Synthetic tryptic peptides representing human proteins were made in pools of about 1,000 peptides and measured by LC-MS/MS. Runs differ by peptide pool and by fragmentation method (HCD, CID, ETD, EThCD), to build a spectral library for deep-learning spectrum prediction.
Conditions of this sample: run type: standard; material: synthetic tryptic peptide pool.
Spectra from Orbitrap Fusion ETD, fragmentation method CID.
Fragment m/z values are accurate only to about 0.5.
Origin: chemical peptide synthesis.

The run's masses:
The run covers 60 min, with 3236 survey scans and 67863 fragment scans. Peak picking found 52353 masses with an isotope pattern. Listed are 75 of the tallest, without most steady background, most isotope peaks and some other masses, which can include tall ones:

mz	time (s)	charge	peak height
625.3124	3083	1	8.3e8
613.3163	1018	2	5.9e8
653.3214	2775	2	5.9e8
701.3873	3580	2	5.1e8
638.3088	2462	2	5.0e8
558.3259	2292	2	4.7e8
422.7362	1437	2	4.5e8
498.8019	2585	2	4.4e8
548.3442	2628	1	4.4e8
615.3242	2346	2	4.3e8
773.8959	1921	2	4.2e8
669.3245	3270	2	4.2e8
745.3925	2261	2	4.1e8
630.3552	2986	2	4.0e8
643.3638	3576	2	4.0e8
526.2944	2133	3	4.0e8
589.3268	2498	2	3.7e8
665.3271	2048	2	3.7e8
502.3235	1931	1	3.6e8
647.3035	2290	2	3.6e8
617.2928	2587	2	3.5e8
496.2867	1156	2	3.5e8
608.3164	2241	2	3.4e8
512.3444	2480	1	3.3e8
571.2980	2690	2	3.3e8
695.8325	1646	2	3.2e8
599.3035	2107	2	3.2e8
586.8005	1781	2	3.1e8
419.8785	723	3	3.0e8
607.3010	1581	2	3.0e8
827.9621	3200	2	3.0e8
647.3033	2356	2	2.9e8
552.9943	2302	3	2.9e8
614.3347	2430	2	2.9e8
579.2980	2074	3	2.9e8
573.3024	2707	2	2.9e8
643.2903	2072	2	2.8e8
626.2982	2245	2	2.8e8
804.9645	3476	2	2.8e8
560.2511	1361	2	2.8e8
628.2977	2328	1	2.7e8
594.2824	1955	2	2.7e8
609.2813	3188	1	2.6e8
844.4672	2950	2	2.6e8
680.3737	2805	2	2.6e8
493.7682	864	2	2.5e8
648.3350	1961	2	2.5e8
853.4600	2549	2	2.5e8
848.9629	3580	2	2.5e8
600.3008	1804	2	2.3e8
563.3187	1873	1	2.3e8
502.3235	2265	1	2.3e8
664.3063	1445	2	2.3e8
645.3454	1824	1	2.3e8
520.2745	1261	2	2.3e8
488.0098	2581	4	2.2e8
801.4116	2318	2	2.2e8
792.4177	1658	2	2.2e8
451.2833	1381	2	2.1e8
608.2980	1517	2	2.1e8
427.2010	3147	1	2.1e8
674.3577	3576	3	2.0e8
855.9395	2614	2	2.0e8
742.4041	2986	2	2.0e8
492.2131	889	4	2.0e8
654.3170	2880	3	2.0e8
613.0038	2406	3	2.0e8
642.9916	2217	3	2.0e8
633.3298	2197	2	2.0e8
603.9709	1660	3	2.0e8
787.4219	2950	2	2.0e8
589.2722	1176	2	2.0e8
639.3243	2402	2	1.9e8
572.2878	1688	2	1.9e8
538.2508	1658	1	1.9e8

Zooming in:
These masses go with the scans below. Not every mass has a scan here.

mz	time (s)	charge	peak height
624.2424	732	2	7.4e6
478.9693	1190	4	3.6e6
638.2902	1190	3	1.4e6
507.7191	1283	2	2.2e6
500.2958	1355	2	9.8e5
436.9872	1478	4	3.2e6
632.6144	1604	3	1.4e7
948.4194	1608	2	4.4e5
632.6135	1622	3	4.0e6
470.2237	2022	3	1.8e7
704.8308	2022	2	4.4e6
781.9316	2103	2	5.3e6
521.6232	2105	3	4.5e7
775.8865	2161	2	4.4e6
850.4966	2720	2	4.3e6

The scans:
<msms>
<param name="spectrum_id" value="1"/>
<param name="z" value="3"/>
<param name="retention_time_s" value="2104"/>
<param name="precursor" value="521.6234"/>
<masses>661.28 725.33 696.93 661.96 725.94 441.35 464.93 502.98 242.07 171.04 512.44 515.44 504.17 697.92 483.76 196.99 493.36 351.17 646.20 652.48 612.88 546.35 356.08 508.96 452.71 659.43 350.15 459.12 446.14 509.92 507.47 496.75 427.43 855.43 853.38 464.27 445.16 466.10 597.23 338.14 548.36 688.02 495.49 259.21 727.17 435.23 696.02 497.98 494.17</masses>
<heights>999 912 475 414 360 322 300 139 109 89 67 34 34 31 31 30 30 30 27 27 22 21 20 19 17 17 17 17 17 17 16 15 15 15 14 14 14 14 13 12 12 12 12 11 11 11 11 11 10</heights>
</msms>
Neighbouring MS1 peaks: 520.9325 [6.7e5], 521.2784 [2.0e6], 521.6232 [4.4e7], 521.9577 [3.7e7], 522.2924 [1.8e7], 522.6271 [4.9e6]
Interpretation: GAIPEEIGHLTGLQK
Probability: 95%
Marked peaks: 242.07 b3, 441.35 y12^3, 483.76 y9^2, 502.98 y14^3, 546.35 y5, 612.88 y11^2, 652.48 y12-H2O^2, 661.28 y12^2

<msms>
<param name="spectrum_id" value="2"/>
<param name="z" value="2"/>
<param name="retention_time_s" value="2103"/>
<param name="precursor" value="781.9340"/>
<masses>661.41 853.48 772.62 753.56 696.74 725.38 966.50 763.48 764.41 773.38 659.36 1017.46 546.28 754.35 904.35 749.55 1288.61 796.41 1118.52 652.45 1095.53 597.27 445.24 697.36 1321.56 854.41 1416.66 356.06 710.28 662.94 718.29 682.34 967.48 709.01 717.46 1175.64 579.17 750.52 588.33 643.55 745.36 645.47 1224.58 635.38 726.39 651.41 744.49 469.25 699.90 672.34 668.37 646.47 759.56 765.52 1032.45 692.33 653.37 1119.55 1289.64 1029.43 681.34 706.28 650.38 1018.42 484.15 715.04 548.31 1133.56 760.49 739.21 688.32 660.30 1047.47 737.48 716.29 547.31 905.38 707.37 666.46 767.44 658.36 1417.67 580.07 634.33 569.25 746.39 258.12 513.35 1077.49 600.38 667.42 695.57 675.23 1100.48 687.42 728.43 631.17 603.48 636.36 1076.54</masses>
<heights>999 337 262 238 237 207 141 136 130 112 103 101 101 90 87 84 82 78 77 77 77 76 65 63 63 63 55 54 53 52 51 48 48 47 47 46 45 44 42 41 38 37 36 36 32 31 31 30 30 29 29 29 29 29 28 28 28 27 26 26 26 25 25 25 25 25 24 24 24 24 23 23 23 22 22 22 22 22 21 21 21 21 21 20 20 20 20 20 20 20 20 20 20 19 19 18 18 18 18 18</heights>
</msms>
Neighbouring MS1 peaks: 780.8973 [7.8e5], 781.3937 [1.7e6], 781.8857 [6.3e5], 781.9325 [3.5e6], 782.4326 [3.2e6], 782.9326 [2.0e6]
Interpretation: GAIPEEIGHLTGLQK
Probability: 99%
Marked peaks: 258.12 y2-NH3, 445.24 y4, 546.28 y5, 547.31 y5 13C, 569.25 a6, 579.17 b6-H2O, 580.07 b6-H2O 13C, 597.27 b6, 659.36 y6, 660.30 y6 13C, 661.41 y12^2, 682.34 a7, 692.33 b7-H2O, 710.28 b7, 753.56 y14^2, 767.44 b8, 772.62 precursor-H2O^2, 796.41 y7, 853.48 y8, 854.41 y8 13C, 904.35 b9, 905.38 b9 13C, 966.50 y9, 967.48 y9 13C, 1017.46 b10, 1018.42 b10 13C, 1077.49 y10-H2O, 1095.53 y10, 1100.48 b11-H2O, 1118.52 b11, 1119.55 b11 13C, 1175.64 b12, 1224.58 y11, 1288.61 b13, 1289.64 b13 13C, 1321.56 y12, 1416.66 b14

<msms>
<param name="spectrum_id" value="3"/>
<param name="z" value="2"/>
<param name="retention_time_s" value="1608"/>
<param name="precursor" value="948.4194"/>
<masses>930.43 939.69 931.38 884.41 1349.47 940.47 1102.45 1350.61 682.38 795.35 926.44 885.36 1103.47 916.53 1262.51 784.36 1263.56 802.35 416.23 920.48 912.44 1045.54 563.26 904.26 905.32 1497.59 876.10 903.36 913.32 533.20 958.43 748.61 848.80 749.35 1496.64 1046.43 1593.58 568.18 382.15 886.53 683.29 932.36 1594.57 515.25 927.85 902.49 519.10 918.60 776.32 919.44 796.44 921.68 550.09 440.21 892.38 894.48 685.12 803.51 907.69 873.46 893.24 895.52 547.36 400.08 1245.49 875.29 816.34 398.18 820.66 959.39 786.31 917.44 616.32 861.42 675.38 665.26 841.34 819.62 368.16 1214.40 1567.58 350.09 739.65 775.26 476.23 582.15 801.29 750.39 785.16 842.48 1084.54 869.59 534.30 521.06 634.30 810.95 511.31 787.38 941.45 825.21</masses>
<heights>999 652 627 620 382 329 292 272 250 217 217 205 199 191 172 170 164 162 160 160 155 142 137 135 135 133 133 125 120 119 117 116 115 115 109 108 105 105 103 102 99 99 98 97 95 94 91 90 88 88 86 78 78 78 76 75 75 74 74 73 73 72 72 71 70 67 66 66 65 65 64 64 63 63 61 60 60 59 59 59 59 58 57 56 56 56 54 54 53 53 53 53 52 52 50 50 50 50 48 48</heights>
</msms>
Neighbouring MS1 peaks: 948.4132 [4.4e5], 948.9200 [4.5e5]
Interpretation: C(pyrocam)GKAFSC(cam)GSYLNQHQR
Probability: 70%
Marked peaks: 382.15 b4-H2O, 400.08 b4, 440.21 y3, 519.10 a5, 568.18 y4, 616.32 b6-H2O, 634.30 b6, 665.26 y5-NH3, 675.38 y11^2, 682.38 y5, 683.29 y5 13C, 776.32 b7-H2O, 784.36 y13^2, 795.35 y6, 796.44 y6 13C, 848.80 y14^2, 939.69 precursor-H2O^2, 958.43 y7, 959.39 y7 13C, 1045.54 y8, 1046.43 y8 13C, 1084.54 y9-H2O, 1102.45 y9, 1103.47 y9 13C, 1214.40 b11, 1245.49 y10-NH3, 1262.51 y10, 1263.56 y10 13C, 1349.47 y11, 1350.61 y11 13C, 1496.64 y12, 1567.58 y13, 1593.58 b14, 1594.57 b14 13C

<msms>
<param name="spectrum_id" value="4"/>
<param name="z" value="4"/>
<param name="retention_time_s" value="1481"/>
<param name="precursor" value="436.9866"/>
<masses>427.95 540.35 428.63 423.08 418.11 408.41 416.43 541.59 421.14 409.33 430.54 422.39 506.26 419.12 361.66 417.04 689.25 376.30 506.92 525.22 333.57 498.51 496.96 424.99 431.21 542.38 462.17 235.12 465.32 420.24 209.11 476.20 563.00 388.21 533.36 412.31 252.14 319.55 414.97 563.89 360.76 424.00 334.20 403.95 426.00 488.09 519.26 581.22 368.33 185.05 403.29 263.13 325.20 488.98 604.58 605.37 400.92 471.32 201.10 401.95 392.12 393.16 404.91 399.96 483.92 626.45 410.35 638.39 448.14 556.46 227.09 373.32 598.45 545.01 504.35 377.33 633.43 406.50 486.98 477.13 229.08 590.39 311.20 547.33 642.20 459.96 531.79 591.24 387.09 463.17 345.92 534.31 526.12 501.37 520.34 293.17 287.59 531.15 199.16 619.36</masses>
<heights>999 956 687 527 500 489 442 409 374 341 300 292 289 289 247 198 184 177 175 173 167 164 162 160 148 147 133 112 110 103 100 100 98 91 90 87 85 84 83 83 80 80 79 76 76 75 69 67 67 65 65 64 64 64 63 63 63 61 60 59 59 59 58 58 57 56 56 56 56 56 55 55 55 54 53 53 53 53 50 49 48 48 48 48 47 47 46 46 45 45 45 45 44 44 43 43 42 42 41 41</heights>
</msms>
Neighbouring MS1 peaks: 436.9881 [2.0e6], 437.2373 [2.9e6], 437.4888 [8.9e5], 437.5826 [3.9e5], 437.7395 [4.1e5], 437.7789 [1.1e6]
Interpretation: PHVQGM(ox)SQILIHVNR
Probability: 99%
Marked peaks: 235.12 b2, 334.20 b3, 360.76 y9^3, 376.30 y6^2, 388.21 y3, 428.63 y11^3, 462.17 b4, 463.17 b4 13C, 496.96 y8^2, 519.26 b5, 525.22 y4, 526.12 y4 13C, 540.35 y9^2

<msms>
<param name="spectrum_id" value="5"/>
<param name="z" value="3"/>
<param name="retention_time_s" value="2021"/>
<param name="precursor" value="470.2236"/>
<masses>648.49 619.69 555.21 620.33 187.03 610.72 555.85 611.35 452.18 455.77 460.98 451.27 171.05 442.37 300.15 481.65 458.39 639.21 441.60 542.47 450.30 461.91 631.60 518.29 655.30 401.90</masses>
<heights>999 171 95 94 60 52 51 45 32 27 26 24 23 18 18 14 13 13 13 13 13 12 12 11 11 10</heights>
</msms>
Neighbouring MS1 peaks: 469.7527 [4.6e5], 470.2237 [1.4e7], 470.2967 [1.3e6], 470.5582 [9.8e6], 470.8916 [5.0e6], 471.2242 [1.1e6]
Interpretation: IGEFC(cam)FHEIEK
Probability: 99%
Marked peaks: 171.05 b2, 555.21 y8^2, 610.72 y9-H2O^2, 619.69 y9^2, 648.49 y10^2

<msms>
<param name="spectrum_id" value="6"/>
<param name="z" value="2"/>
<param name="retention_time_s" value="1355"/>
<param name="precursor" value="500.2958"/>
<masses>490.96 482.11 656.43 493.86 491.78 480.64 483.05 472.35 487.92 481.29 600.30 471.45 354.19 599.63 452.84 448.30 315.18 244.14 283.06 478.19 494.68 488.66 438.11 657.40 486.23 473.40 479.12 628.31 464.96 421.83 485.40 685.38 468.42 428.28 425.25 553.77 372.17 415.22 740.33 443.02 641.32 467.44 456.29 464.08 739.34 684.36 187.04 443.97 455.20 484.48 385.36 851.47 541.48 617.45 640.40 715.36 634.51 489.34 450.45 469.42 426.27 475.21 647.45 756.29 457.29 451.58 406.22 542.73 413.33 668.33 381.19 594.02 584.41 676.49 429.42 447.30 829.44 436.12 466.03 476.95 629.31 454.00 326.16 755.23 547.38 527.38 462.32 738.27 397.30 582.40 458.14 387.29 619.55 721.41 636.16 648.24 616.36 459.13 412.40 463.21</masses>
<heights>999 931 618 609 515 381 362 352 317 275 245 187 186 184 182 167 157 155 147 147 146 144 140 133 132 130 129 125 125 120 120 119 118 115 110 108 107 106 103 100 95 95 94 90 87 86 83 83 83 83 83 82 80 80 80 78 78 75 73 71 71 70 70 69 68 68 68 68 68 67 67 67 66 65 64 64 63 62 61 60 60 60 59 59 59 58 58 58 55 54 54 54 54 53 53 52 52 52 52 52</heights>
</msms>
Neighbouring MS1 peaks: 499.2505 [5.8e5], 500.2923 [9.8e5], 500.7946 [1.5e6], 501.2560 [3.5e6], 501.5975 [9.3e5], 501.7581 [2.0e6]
Interpretation: LGNSTVIAPK
Probability: 99%
Marked peaks: 244.14 y2, 315.18 y3, 354.19 b4-H2O, 372.17 b4, 415.22 y8^2, 428.28 y4, 455.20 b5-H2O, 456.29 b5-NH3, 490.96 precursor-H2O^2, 527.38 y5, 628.31 y6, 629.31 y6 13C, 668.33 b7-NH3, 685.38 b7, 715.36 y7, 739.34 b8-NH3, 756.29 b8, 829.44 y8

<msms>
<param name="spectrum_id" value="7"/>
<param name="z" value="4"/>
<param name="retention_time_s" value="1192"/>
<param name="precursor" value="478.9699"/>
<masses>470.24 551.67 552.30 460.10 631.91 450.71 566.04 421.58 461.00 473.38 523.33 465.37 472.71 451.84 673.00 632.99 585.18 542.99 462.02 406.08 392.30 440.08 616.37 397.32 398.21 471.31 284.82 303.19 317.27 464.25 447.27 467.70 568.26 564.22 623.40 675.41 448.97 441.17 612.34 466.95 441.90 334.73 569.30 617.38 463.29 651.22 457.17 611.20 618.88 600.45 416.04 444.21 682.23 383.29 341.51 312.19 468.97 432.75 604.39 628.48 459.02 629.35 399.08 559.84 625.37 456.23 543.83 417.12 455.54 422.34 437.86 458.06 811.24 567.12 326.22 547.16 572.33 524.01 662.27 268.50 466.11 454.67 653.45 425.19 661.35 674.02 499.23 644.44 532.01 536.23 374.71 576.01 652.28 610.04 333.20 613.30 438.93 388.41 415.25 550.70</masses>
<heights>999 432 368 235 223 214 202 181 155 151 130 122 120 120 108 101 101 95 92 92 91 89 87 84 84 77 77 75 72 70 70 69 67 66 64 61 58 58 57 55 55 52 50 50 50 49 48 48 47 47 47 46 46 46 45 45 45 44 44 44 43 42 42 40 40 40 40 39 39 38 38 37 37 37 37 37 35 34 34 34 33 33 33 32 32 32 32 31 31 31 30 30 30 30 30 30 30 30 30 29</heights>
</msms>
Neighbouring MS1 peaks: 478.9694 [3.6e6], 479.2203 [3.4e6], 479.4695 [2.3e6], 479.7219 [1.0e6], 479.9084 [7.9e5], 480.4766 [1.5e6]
Interpretation: C(cam)GKAFSC(cam)GSYLNQHQR
Probability: 99%
Marked peaks: 303.19 y2, 398.21 y6^2, 406.08 b7^2, 440.08 y3, 450.71 y11^3, 523.33 y8^2 or y13^3, 542.99 y9-H2O^2, 551.67 y9^2, 564.22 b5, 568.26 y4, 585.18 y15^3, 616.37 b11^2, 631.91 y10^2, 651.22 b6, 811.24 b7

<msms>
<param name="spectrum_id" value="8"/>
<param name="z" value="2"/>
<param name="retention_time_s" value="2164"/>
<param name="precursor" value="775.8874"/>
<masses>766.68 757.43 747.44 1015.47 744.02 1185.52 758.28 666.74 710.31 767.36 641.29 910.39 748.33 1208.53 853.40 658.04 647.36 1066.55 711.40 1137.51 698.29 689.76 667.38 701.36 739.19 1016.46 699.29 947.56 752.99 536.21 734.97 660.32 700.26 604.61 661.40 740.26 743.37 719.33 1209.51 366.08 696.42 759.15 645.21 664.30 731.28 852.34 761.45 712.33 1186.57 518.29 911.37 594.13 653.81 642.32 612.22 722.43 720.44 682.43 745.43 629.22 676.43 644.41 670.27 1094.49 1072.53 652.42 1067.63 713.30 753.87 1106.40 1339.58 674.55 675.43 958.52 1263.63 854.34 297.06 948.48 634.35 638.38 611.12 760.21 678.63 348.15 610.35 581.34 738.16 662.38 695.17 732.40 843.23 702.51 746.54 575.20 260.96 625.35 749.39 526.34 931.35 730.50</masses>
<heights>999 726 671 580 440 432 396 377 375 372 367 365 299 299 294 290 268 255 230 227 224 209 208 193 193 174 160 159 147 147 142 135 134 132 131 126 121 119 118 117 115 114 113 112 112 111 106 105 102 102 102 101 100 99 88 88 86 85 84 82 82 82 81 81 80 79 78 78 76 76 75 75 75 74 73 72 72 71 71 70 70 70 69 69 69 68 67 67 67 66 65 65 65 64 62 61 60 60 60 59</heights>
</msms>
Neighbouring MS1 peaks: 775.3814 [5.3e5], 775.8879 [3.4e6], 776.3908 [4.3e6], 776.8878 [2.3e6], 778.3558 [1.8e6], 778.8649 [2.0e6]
Interpretation: GDGIAARGPGYGIM(ox)SI
Probability: 99%
Marked peaks: 348.15 y3-H2O, 366.08 y3, 536.21 y5, 641.29 b7, 642.32 b7 13C, 666.74 b14^2, 670.27 a8, 698.29 b8, 699.29 y6, 710.31 b15^2, 747.44 y15^2, 766.68 precursor-H2O^2, 852.34 b10, 853.40 y8, 854.34 y8 13C, 910.39 y9, 911.37 y9 13C, 1015.47 b11, 1016.46 b11 13C, 1066.55 y10, 1067.63 y10 13C, 1072.53 b12, 1137.51 y11, 1185.52 b13, 1186.57 b13 13C, 1208.53 y12, 1209.51 y12 13C

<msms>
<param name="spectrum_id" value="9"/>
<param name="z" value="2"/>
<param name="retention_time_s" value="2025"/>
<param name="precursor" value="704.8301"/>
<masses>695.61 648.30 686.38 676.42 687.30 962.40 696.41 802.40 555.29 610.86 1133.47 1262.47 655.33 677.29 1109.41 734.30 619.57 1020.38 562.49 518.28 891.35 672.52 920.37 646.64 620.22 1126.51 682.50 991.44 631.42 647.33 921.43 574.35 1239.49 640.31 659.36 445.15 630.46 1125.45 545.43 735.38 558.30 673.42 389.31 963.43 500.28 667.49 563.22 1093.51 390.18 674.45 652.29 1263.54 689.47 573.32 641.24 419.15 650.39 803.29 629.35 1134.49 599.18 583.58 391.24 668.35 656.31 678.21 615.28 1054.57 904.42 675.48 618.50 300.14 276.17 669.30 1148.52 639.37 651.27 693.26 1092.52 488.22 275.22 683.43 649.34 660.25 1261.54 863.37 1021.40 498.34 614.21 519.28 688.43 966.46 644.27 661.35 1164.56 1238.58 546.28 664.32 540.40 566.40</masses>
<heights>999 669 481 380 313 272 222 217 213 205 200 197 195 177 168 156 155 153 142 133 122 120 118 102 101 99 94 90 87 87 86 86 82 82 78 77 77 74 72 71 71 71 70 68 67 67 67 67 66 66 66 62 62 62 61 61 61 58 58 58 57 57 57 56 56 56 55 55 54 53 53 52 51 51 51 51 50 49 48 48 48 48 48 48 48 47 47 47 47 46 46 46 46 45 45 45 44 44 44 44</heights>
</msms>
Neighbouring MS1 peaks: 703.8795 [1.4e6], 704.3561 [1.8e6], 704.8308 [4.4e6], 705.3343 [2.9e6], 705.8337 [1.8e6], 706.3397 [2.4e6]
Interpretation: IGEFC(cam)FHEIEK
Probability: 99%
Marked peaks: 276.17 y2, 300.14 b3, 389.31 y3, 419.15 a4, 500.28 y4-H2O, 518.28 y4, 519.28 y4 13C, 555.29 y8^2, 610.86 y9-H2O^2, 620.22 y9^2, 648.30 y10^2, 655.33 y5, 656.31 y5 13C, 695.61 precursor-H2O^2, 802.40 y6, 803.29 y6 13C, 863.37 a7, 891.35 b7, 962.40 y7, 963.43 y7 13C, 1020.38 b8, 1021.40 b8 13C, 1092.52 y8-NH3, 1109.41 y8, 1133.47 b9, 1134.49 b9 13C, 1238.58 y9, 1262.47 b10, 1263.54 b10 13C

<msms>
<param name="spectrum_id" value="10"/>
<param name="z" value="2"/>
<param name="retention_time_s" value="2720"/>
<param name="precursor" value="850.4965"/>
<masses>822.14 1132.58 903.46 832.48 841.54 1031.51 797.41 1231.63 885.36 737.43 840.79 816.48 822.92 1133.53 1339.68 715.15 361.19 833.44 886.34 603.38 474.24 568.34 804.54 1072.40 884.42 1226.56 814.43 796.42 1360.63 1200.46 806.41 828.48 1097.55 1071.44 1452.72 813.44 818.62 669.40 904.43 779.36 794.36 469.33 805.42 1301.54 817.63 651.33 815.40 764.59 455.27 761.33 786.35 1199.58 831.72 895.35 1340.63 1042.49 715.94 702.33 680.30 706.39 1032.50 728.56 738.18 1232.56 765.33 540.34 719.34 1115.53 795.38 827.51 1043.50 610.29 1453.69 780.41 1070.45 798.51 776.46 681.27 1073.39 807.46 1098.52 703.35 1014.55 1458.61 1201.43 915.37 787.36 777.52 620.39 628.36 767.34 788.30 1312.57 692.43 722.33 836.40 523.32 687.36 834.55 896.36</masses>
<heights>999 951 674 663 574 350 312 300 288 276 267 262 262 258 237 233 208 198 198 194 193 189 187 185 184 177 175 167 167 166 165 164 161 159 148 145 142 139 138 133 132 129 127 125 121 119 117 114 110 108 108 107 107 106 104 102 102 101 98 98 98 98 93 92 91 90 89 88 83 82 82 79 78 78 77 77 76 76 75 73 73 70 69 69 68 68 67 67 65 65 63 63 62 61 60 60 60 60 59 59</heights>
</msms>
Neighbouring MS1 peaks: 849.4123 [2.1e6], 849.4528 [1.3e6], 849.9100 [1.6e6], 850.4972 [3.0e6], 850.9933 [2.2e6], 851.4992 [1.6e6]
Interpretation: LLLEVTQSNVEIITK
Probability: 99%
Marked peaks: 361.19 y3, 469.33 b4, 474.24 y4, 540.34 a5, 568.34 b5, 603.38 y5, 651.33 b6-H2O, 669.40 b6, 702.33 y6, 737.43 y13^2, 779.36 b7-H2O, 797.41 b7, 816.48 y7, 817.63 y7 13C, 841.54 precursor-H2O^2, 884.42 b8, 903.46 y8, 904.43 y8 13C, 1014.55 y9-NH3, 1031.51 y9, 1032.50 y9 13C, 1097.55 b10, 1098.52 b10 13C, 1115.53 y10-NH3, 1132.58 y10, 1133.53 y10 13C, 1226.56 b11, 1231.63 y11, 1232.56 y11 13C, 1339.68 b12, 1340.63 b12 13C, 1360.63 y12, 1452.72 b13, 1453.69 b13 13C

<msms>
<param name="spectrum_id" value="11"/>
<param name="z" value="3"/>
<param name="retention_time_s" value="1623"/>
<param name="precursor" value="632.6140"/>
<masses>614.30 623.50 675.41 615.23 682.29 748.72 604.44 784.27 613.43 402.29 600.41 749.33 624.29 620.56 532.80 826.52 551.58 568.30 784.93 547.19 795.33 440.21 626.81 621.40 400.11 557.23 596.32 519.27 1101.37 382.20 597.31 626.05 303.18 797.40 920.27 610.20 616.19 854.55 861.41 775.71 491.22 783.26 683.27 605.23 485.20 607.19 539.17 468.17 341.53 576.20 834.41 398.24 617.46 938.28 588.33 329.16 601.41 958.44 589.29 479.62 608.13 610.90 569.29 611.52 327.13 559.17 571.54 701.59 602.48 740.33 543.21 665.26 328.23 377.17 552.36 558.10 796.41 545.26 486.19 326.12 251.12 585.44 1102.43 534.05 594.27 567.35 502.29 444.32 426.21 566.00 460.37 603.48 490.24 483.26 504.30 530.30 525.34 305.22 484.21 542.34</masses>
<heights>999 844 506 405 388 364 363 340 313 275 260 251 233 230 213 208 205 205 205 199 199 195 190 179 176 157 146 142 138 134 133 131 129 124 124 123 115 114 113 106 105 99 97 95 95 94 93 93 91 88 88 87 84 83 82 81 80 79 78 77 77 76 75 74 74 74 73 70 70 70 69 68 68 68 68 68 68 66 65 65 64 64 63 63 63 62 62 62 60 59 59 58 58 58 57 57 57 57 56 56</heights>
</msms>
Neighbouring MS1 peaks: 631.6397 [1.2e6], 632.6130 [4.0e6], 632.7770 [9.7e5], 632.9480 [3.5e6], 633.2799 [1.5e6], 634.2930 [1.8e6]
Against scan 7, the neutral mass is about 17.03 Da lighter. Shared peaks include that scan's y2, y3 and y4. Shifted by that mass: that scan's b5 to 547.19.
Interpretation: C(pyrocam)GKAFSC(cam)GSYLNQHQR
Probability: 70%
Marked peaks: 303.18 y2, 329.16 b3, 400.11 b4, 426.21 b8^2, 440.21 y3, 547.19 b5, 551.58 y9^2 or b10^2, 568.30 y4, 569.29 y4 13C, 626.81 precursor-H2O^3, 675.41 y11^2, 682.29 y5, 683.27 y5 13C, 748.72 y12^2, 784.27 y13^2, 795.33 y6, 796.41 y6 13C, 797.40 b14^2, 861.41 b15^2, 920.27 b9-H2O, 938.28 b9, 958.44 y7, 1101.37 b10

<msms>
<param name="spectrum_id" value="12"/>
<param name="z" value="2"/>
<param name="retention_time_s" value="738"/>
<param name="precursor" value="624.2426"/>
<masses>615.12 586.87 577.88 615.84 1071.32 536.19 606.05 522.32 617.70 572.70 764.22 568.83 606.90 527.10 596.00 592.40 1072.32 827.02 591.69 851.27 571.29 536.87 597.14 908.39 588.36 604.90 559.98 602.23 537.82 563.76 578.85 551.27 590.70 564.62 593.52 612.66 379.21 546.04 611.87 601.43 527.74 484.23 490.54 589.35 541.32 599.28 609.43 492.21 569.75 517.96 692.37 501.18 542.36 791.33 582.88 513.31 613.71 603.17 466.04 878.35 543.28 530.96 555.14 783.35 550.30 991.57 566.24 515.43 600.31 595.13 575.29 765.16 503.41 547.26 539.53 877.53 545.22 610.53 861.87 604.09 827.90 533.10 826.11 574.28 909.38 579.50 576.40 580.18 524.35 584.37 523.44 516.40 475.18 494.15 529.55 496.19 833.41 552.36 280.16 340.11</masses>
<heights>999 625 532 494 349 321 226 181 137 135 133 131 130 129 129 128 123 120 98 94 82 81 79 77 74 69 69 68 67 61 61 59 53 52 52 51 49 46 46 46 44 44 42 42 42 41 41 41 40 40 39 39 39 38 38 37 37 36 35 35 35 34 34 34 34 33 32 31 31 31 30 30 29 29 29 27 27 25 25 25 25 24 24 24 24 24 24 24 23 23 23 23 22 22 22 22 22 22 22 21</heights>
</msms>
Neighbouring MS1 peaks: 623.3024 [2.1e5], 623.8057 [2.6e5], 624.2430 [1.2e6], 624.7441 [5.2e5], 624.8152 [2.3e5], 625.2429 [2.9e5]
Interpretation: ASC(cam)RC(cam)ESGYTG
Probability: 99%
Marked peaks: 340.11 y3, 475.18 b4, 484.23 y5, 536.19 b9^2 or y9-H2O^2, 586.87 b10^2, 615.12 precursor-H2O^2, 764.22 b6, 765.16 b6 13C, 851.27 b7, 908.39 b8, 909.38 b8 13C, 1071.32 b9, 1072.32 b9 13C

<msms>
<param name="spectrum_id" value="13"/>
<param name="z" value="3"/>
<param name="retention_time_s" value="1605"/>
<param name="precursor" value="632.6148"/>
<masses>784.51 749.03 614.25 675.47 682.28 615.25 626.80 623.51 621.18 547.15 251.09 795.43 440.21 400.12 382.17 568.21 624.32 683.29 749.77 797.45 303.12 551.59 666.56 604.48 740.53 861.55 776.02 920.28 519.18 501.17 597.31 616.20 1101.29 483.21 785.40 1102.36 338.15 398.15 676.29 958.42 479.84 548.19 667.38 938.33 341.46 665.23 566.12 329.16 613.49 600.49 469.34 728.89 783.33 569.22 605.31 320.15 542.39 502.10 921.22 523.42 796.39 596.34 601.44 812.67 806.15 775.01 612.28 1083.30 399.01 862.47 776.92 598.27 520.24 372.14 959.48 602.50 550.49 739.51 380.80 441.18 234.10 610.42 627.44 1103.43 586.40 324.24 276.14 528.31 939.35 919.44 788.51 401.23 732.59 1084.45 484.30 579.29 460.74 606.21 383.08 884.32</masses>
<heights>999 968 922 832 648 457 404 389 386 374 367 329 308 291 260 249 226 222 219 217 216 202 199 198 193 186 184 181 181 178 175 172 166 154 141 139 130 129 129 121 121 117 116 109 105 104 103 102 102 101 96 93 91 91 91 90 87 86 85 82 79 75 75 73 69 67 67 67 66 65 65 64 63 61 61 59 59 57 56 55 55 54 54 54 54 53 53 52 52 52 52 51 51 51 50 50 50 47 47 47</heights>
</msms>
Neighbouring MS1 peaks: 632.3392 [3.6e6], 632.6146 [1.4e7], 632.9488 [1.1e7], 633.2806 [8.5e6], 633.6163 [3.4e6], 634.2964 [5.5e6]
Against scan 7, this peptide measures about 17.03 Da lighter. Recurring here: that scan's y2, y3 and y4. Shifted by that mass: scan 7's b5 to 547.15.
Interpretation: C(pyrocam)GKAFSC(cam)GSYLNQHQR
Probability: 70%
Marked peaks: 303.12 y2, 329.16 b3, 372.14 a4, 400.12 b4, 401.23 b4 13C, 440.21 y3, 441.18 y3 13C, 479.84 y7^2, 519.18 a5, 523.42 y8^2 or y13^3, 547.15 b5, 548.19 b5 13C, 551.59 y9^2 or b10^2, 568.21 y4, 569.22 y4 13C, 626.80 precursor-H2O^3, 665.23 y5-NH3 or b12^2, 675.47 y11^2, 682.28 y5, 683.29 y5 13C, 728.89 b13^2, 749.03 y12^2, 784.51 y13^2, 795.43 y6, 796.39 y6 13C, 797.45 b14^2, 861.55 b15^2, 920.28 b9-H2O, 921.22 b9-H2O 13C, 938.33 b9, 939.35 b9 13C, 958.42 y7, 959.48 y7 13C, 1101.29 b10, 1102.36 b10 13C

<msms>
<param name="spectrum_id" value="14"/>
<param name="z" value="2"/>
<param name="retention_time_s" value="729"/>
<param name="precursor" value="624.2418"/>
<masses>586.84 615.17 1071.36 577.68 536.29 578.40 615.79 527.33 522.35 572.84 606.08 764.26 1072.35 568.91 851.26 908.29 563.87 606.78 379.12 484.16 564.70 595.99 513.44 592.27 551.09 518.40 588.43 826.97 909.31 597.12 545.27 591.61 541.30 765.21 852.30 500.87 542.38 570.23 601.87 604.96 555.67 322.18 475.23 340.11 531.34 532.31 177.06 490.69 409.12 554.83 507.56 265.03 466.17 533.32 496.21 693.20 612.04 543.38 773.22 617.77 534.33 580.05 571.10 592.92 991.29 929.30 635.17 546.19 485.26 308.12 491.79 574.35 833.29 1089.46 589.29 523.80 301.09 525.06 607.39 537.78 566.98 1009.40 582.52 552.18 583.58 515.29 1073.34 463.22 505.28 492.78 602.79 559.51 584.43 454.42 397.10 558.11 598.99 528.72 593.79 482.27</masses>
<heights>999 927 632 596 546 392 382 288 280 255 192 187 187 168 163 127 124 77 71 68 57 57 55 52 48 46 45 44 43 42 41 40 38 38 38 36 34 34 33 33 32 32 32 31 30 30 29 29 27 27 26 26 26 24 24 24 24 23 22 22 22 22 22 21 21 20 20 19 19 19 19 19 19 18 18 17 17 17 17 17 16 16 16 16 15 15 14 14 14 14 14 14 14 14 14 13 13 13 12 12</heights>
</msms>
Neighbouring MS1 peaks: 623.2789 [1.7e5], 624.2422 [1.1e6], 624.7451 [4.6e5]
Same precursor as scan 12 and at about the same time. Shared peaks include that scan's b4, b6, b7, b8, b9, b10^2, y3 and y5.
Interpretation: ASC(cam)RC(cam)ESGYTG
Probability: 99%
Marked peaks: 177.06 y2, 322.18 y3-H2O, 340.11 y3, 379.12 y4-H2O, 466.17 y5-H2O, 475.23 b4, 484.16 y5, 485.26 y5 13C, 527.33 b9-H2O^2, 536.29 b9^2 or y9-H2O^2, 545.27 y9^2, 586.84 b10^2, 615.17 precursor-H2O^2, 764.26 b6, 765.21 b6 13C, 773.22 y7, 851.26 b7, 852.30 b7 13C, 908.29 b8, 909.31 b8 13C, 1071.36 b9

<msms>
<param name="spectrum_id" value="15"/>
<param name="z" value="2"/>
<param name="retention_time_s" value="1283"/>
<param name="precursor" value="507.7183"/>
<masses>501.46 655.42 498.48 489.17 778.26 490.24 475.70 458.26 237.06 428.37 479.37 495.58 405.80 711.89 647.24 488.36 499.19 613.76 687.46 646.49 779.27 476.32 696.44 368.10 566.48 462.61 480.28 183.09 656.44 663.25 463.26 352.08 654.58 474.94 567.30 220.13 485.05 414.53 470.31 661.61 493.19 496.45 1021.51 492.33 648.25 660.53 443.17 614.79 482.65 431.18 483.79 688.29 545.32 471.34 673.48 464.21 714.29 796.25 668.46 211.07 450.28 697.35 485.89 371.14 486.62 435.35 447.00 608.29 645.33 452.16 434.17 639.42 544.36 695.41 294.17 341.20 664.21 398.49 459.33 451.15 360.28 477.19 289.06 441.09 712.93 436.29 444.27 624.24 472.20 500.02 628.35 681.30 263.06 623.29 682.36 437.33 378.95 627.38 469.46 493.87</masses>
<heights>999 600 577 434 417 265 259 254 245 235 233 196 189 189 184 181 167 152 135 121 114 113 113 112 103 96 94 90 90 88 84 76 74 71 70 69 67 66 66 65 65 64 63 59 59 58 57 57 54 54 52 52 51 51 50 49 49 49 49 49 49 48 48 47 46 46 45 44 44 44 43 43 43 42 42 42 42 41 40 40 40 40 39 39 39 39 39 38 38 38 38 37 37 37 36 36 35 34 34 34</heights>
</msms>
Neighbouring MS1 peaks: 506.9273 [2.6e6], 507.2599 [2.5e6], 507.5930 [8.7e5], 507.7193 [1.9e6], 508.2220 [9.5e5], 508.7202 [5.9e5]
Interpretation: VHMGTHM(ox)W
Probability: 99%
Marked peaks: 237.06 b2, 352.08 y2, 368.10 b3, 405.80 b7^2, 458.26 y7^2, 489.17 y3, 498.48 precursor-H2O^2, 645.33 b6-H2O, 647.24 y5, 648.25 y5 13C, 663.25 b6, 664.21 b6 13C, 778.26 y6, 779.27 y6 13C

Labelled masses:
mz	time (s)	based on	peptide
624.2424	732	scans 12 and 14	ASC(cam)RC(cam)ESGYTG
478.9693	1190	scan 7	C(cam)GKAFSC(cam)GSYLNQHQR
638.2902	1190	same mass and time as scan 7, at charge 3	C(cam)GKAFSC(cam)GSYLNQHQR
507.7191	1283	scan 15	VHMGTHM(ox)W
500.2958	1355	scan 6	LGNSTVIAPK
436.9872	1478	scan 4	PHVQGM(ox)SQILIHVNR
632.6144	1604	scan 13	C(pyrocam)GKAFSC(cam)GSYLNQHQR (uncertain)
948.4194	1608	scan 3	C(pyrocam)GKAFSC(cam)GSYLNQHQR (uncertain)
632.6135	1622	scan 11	C(pyrocam)GKAFSC(cam)GSYLNQHQR (uncertain)
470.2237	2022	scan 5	IGEFC(cam)FHEIEK
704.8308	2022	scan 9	IGEFC(cam)FHEIEK
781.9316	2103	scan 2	GAIPEEIGHLTGLQK
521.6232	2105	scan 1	GAIPEEIGHLTGLQK
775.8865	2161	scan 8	GDGIAARGPGYGIM(ox)SI
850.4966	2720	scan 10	LLLEVTQSNVEIITK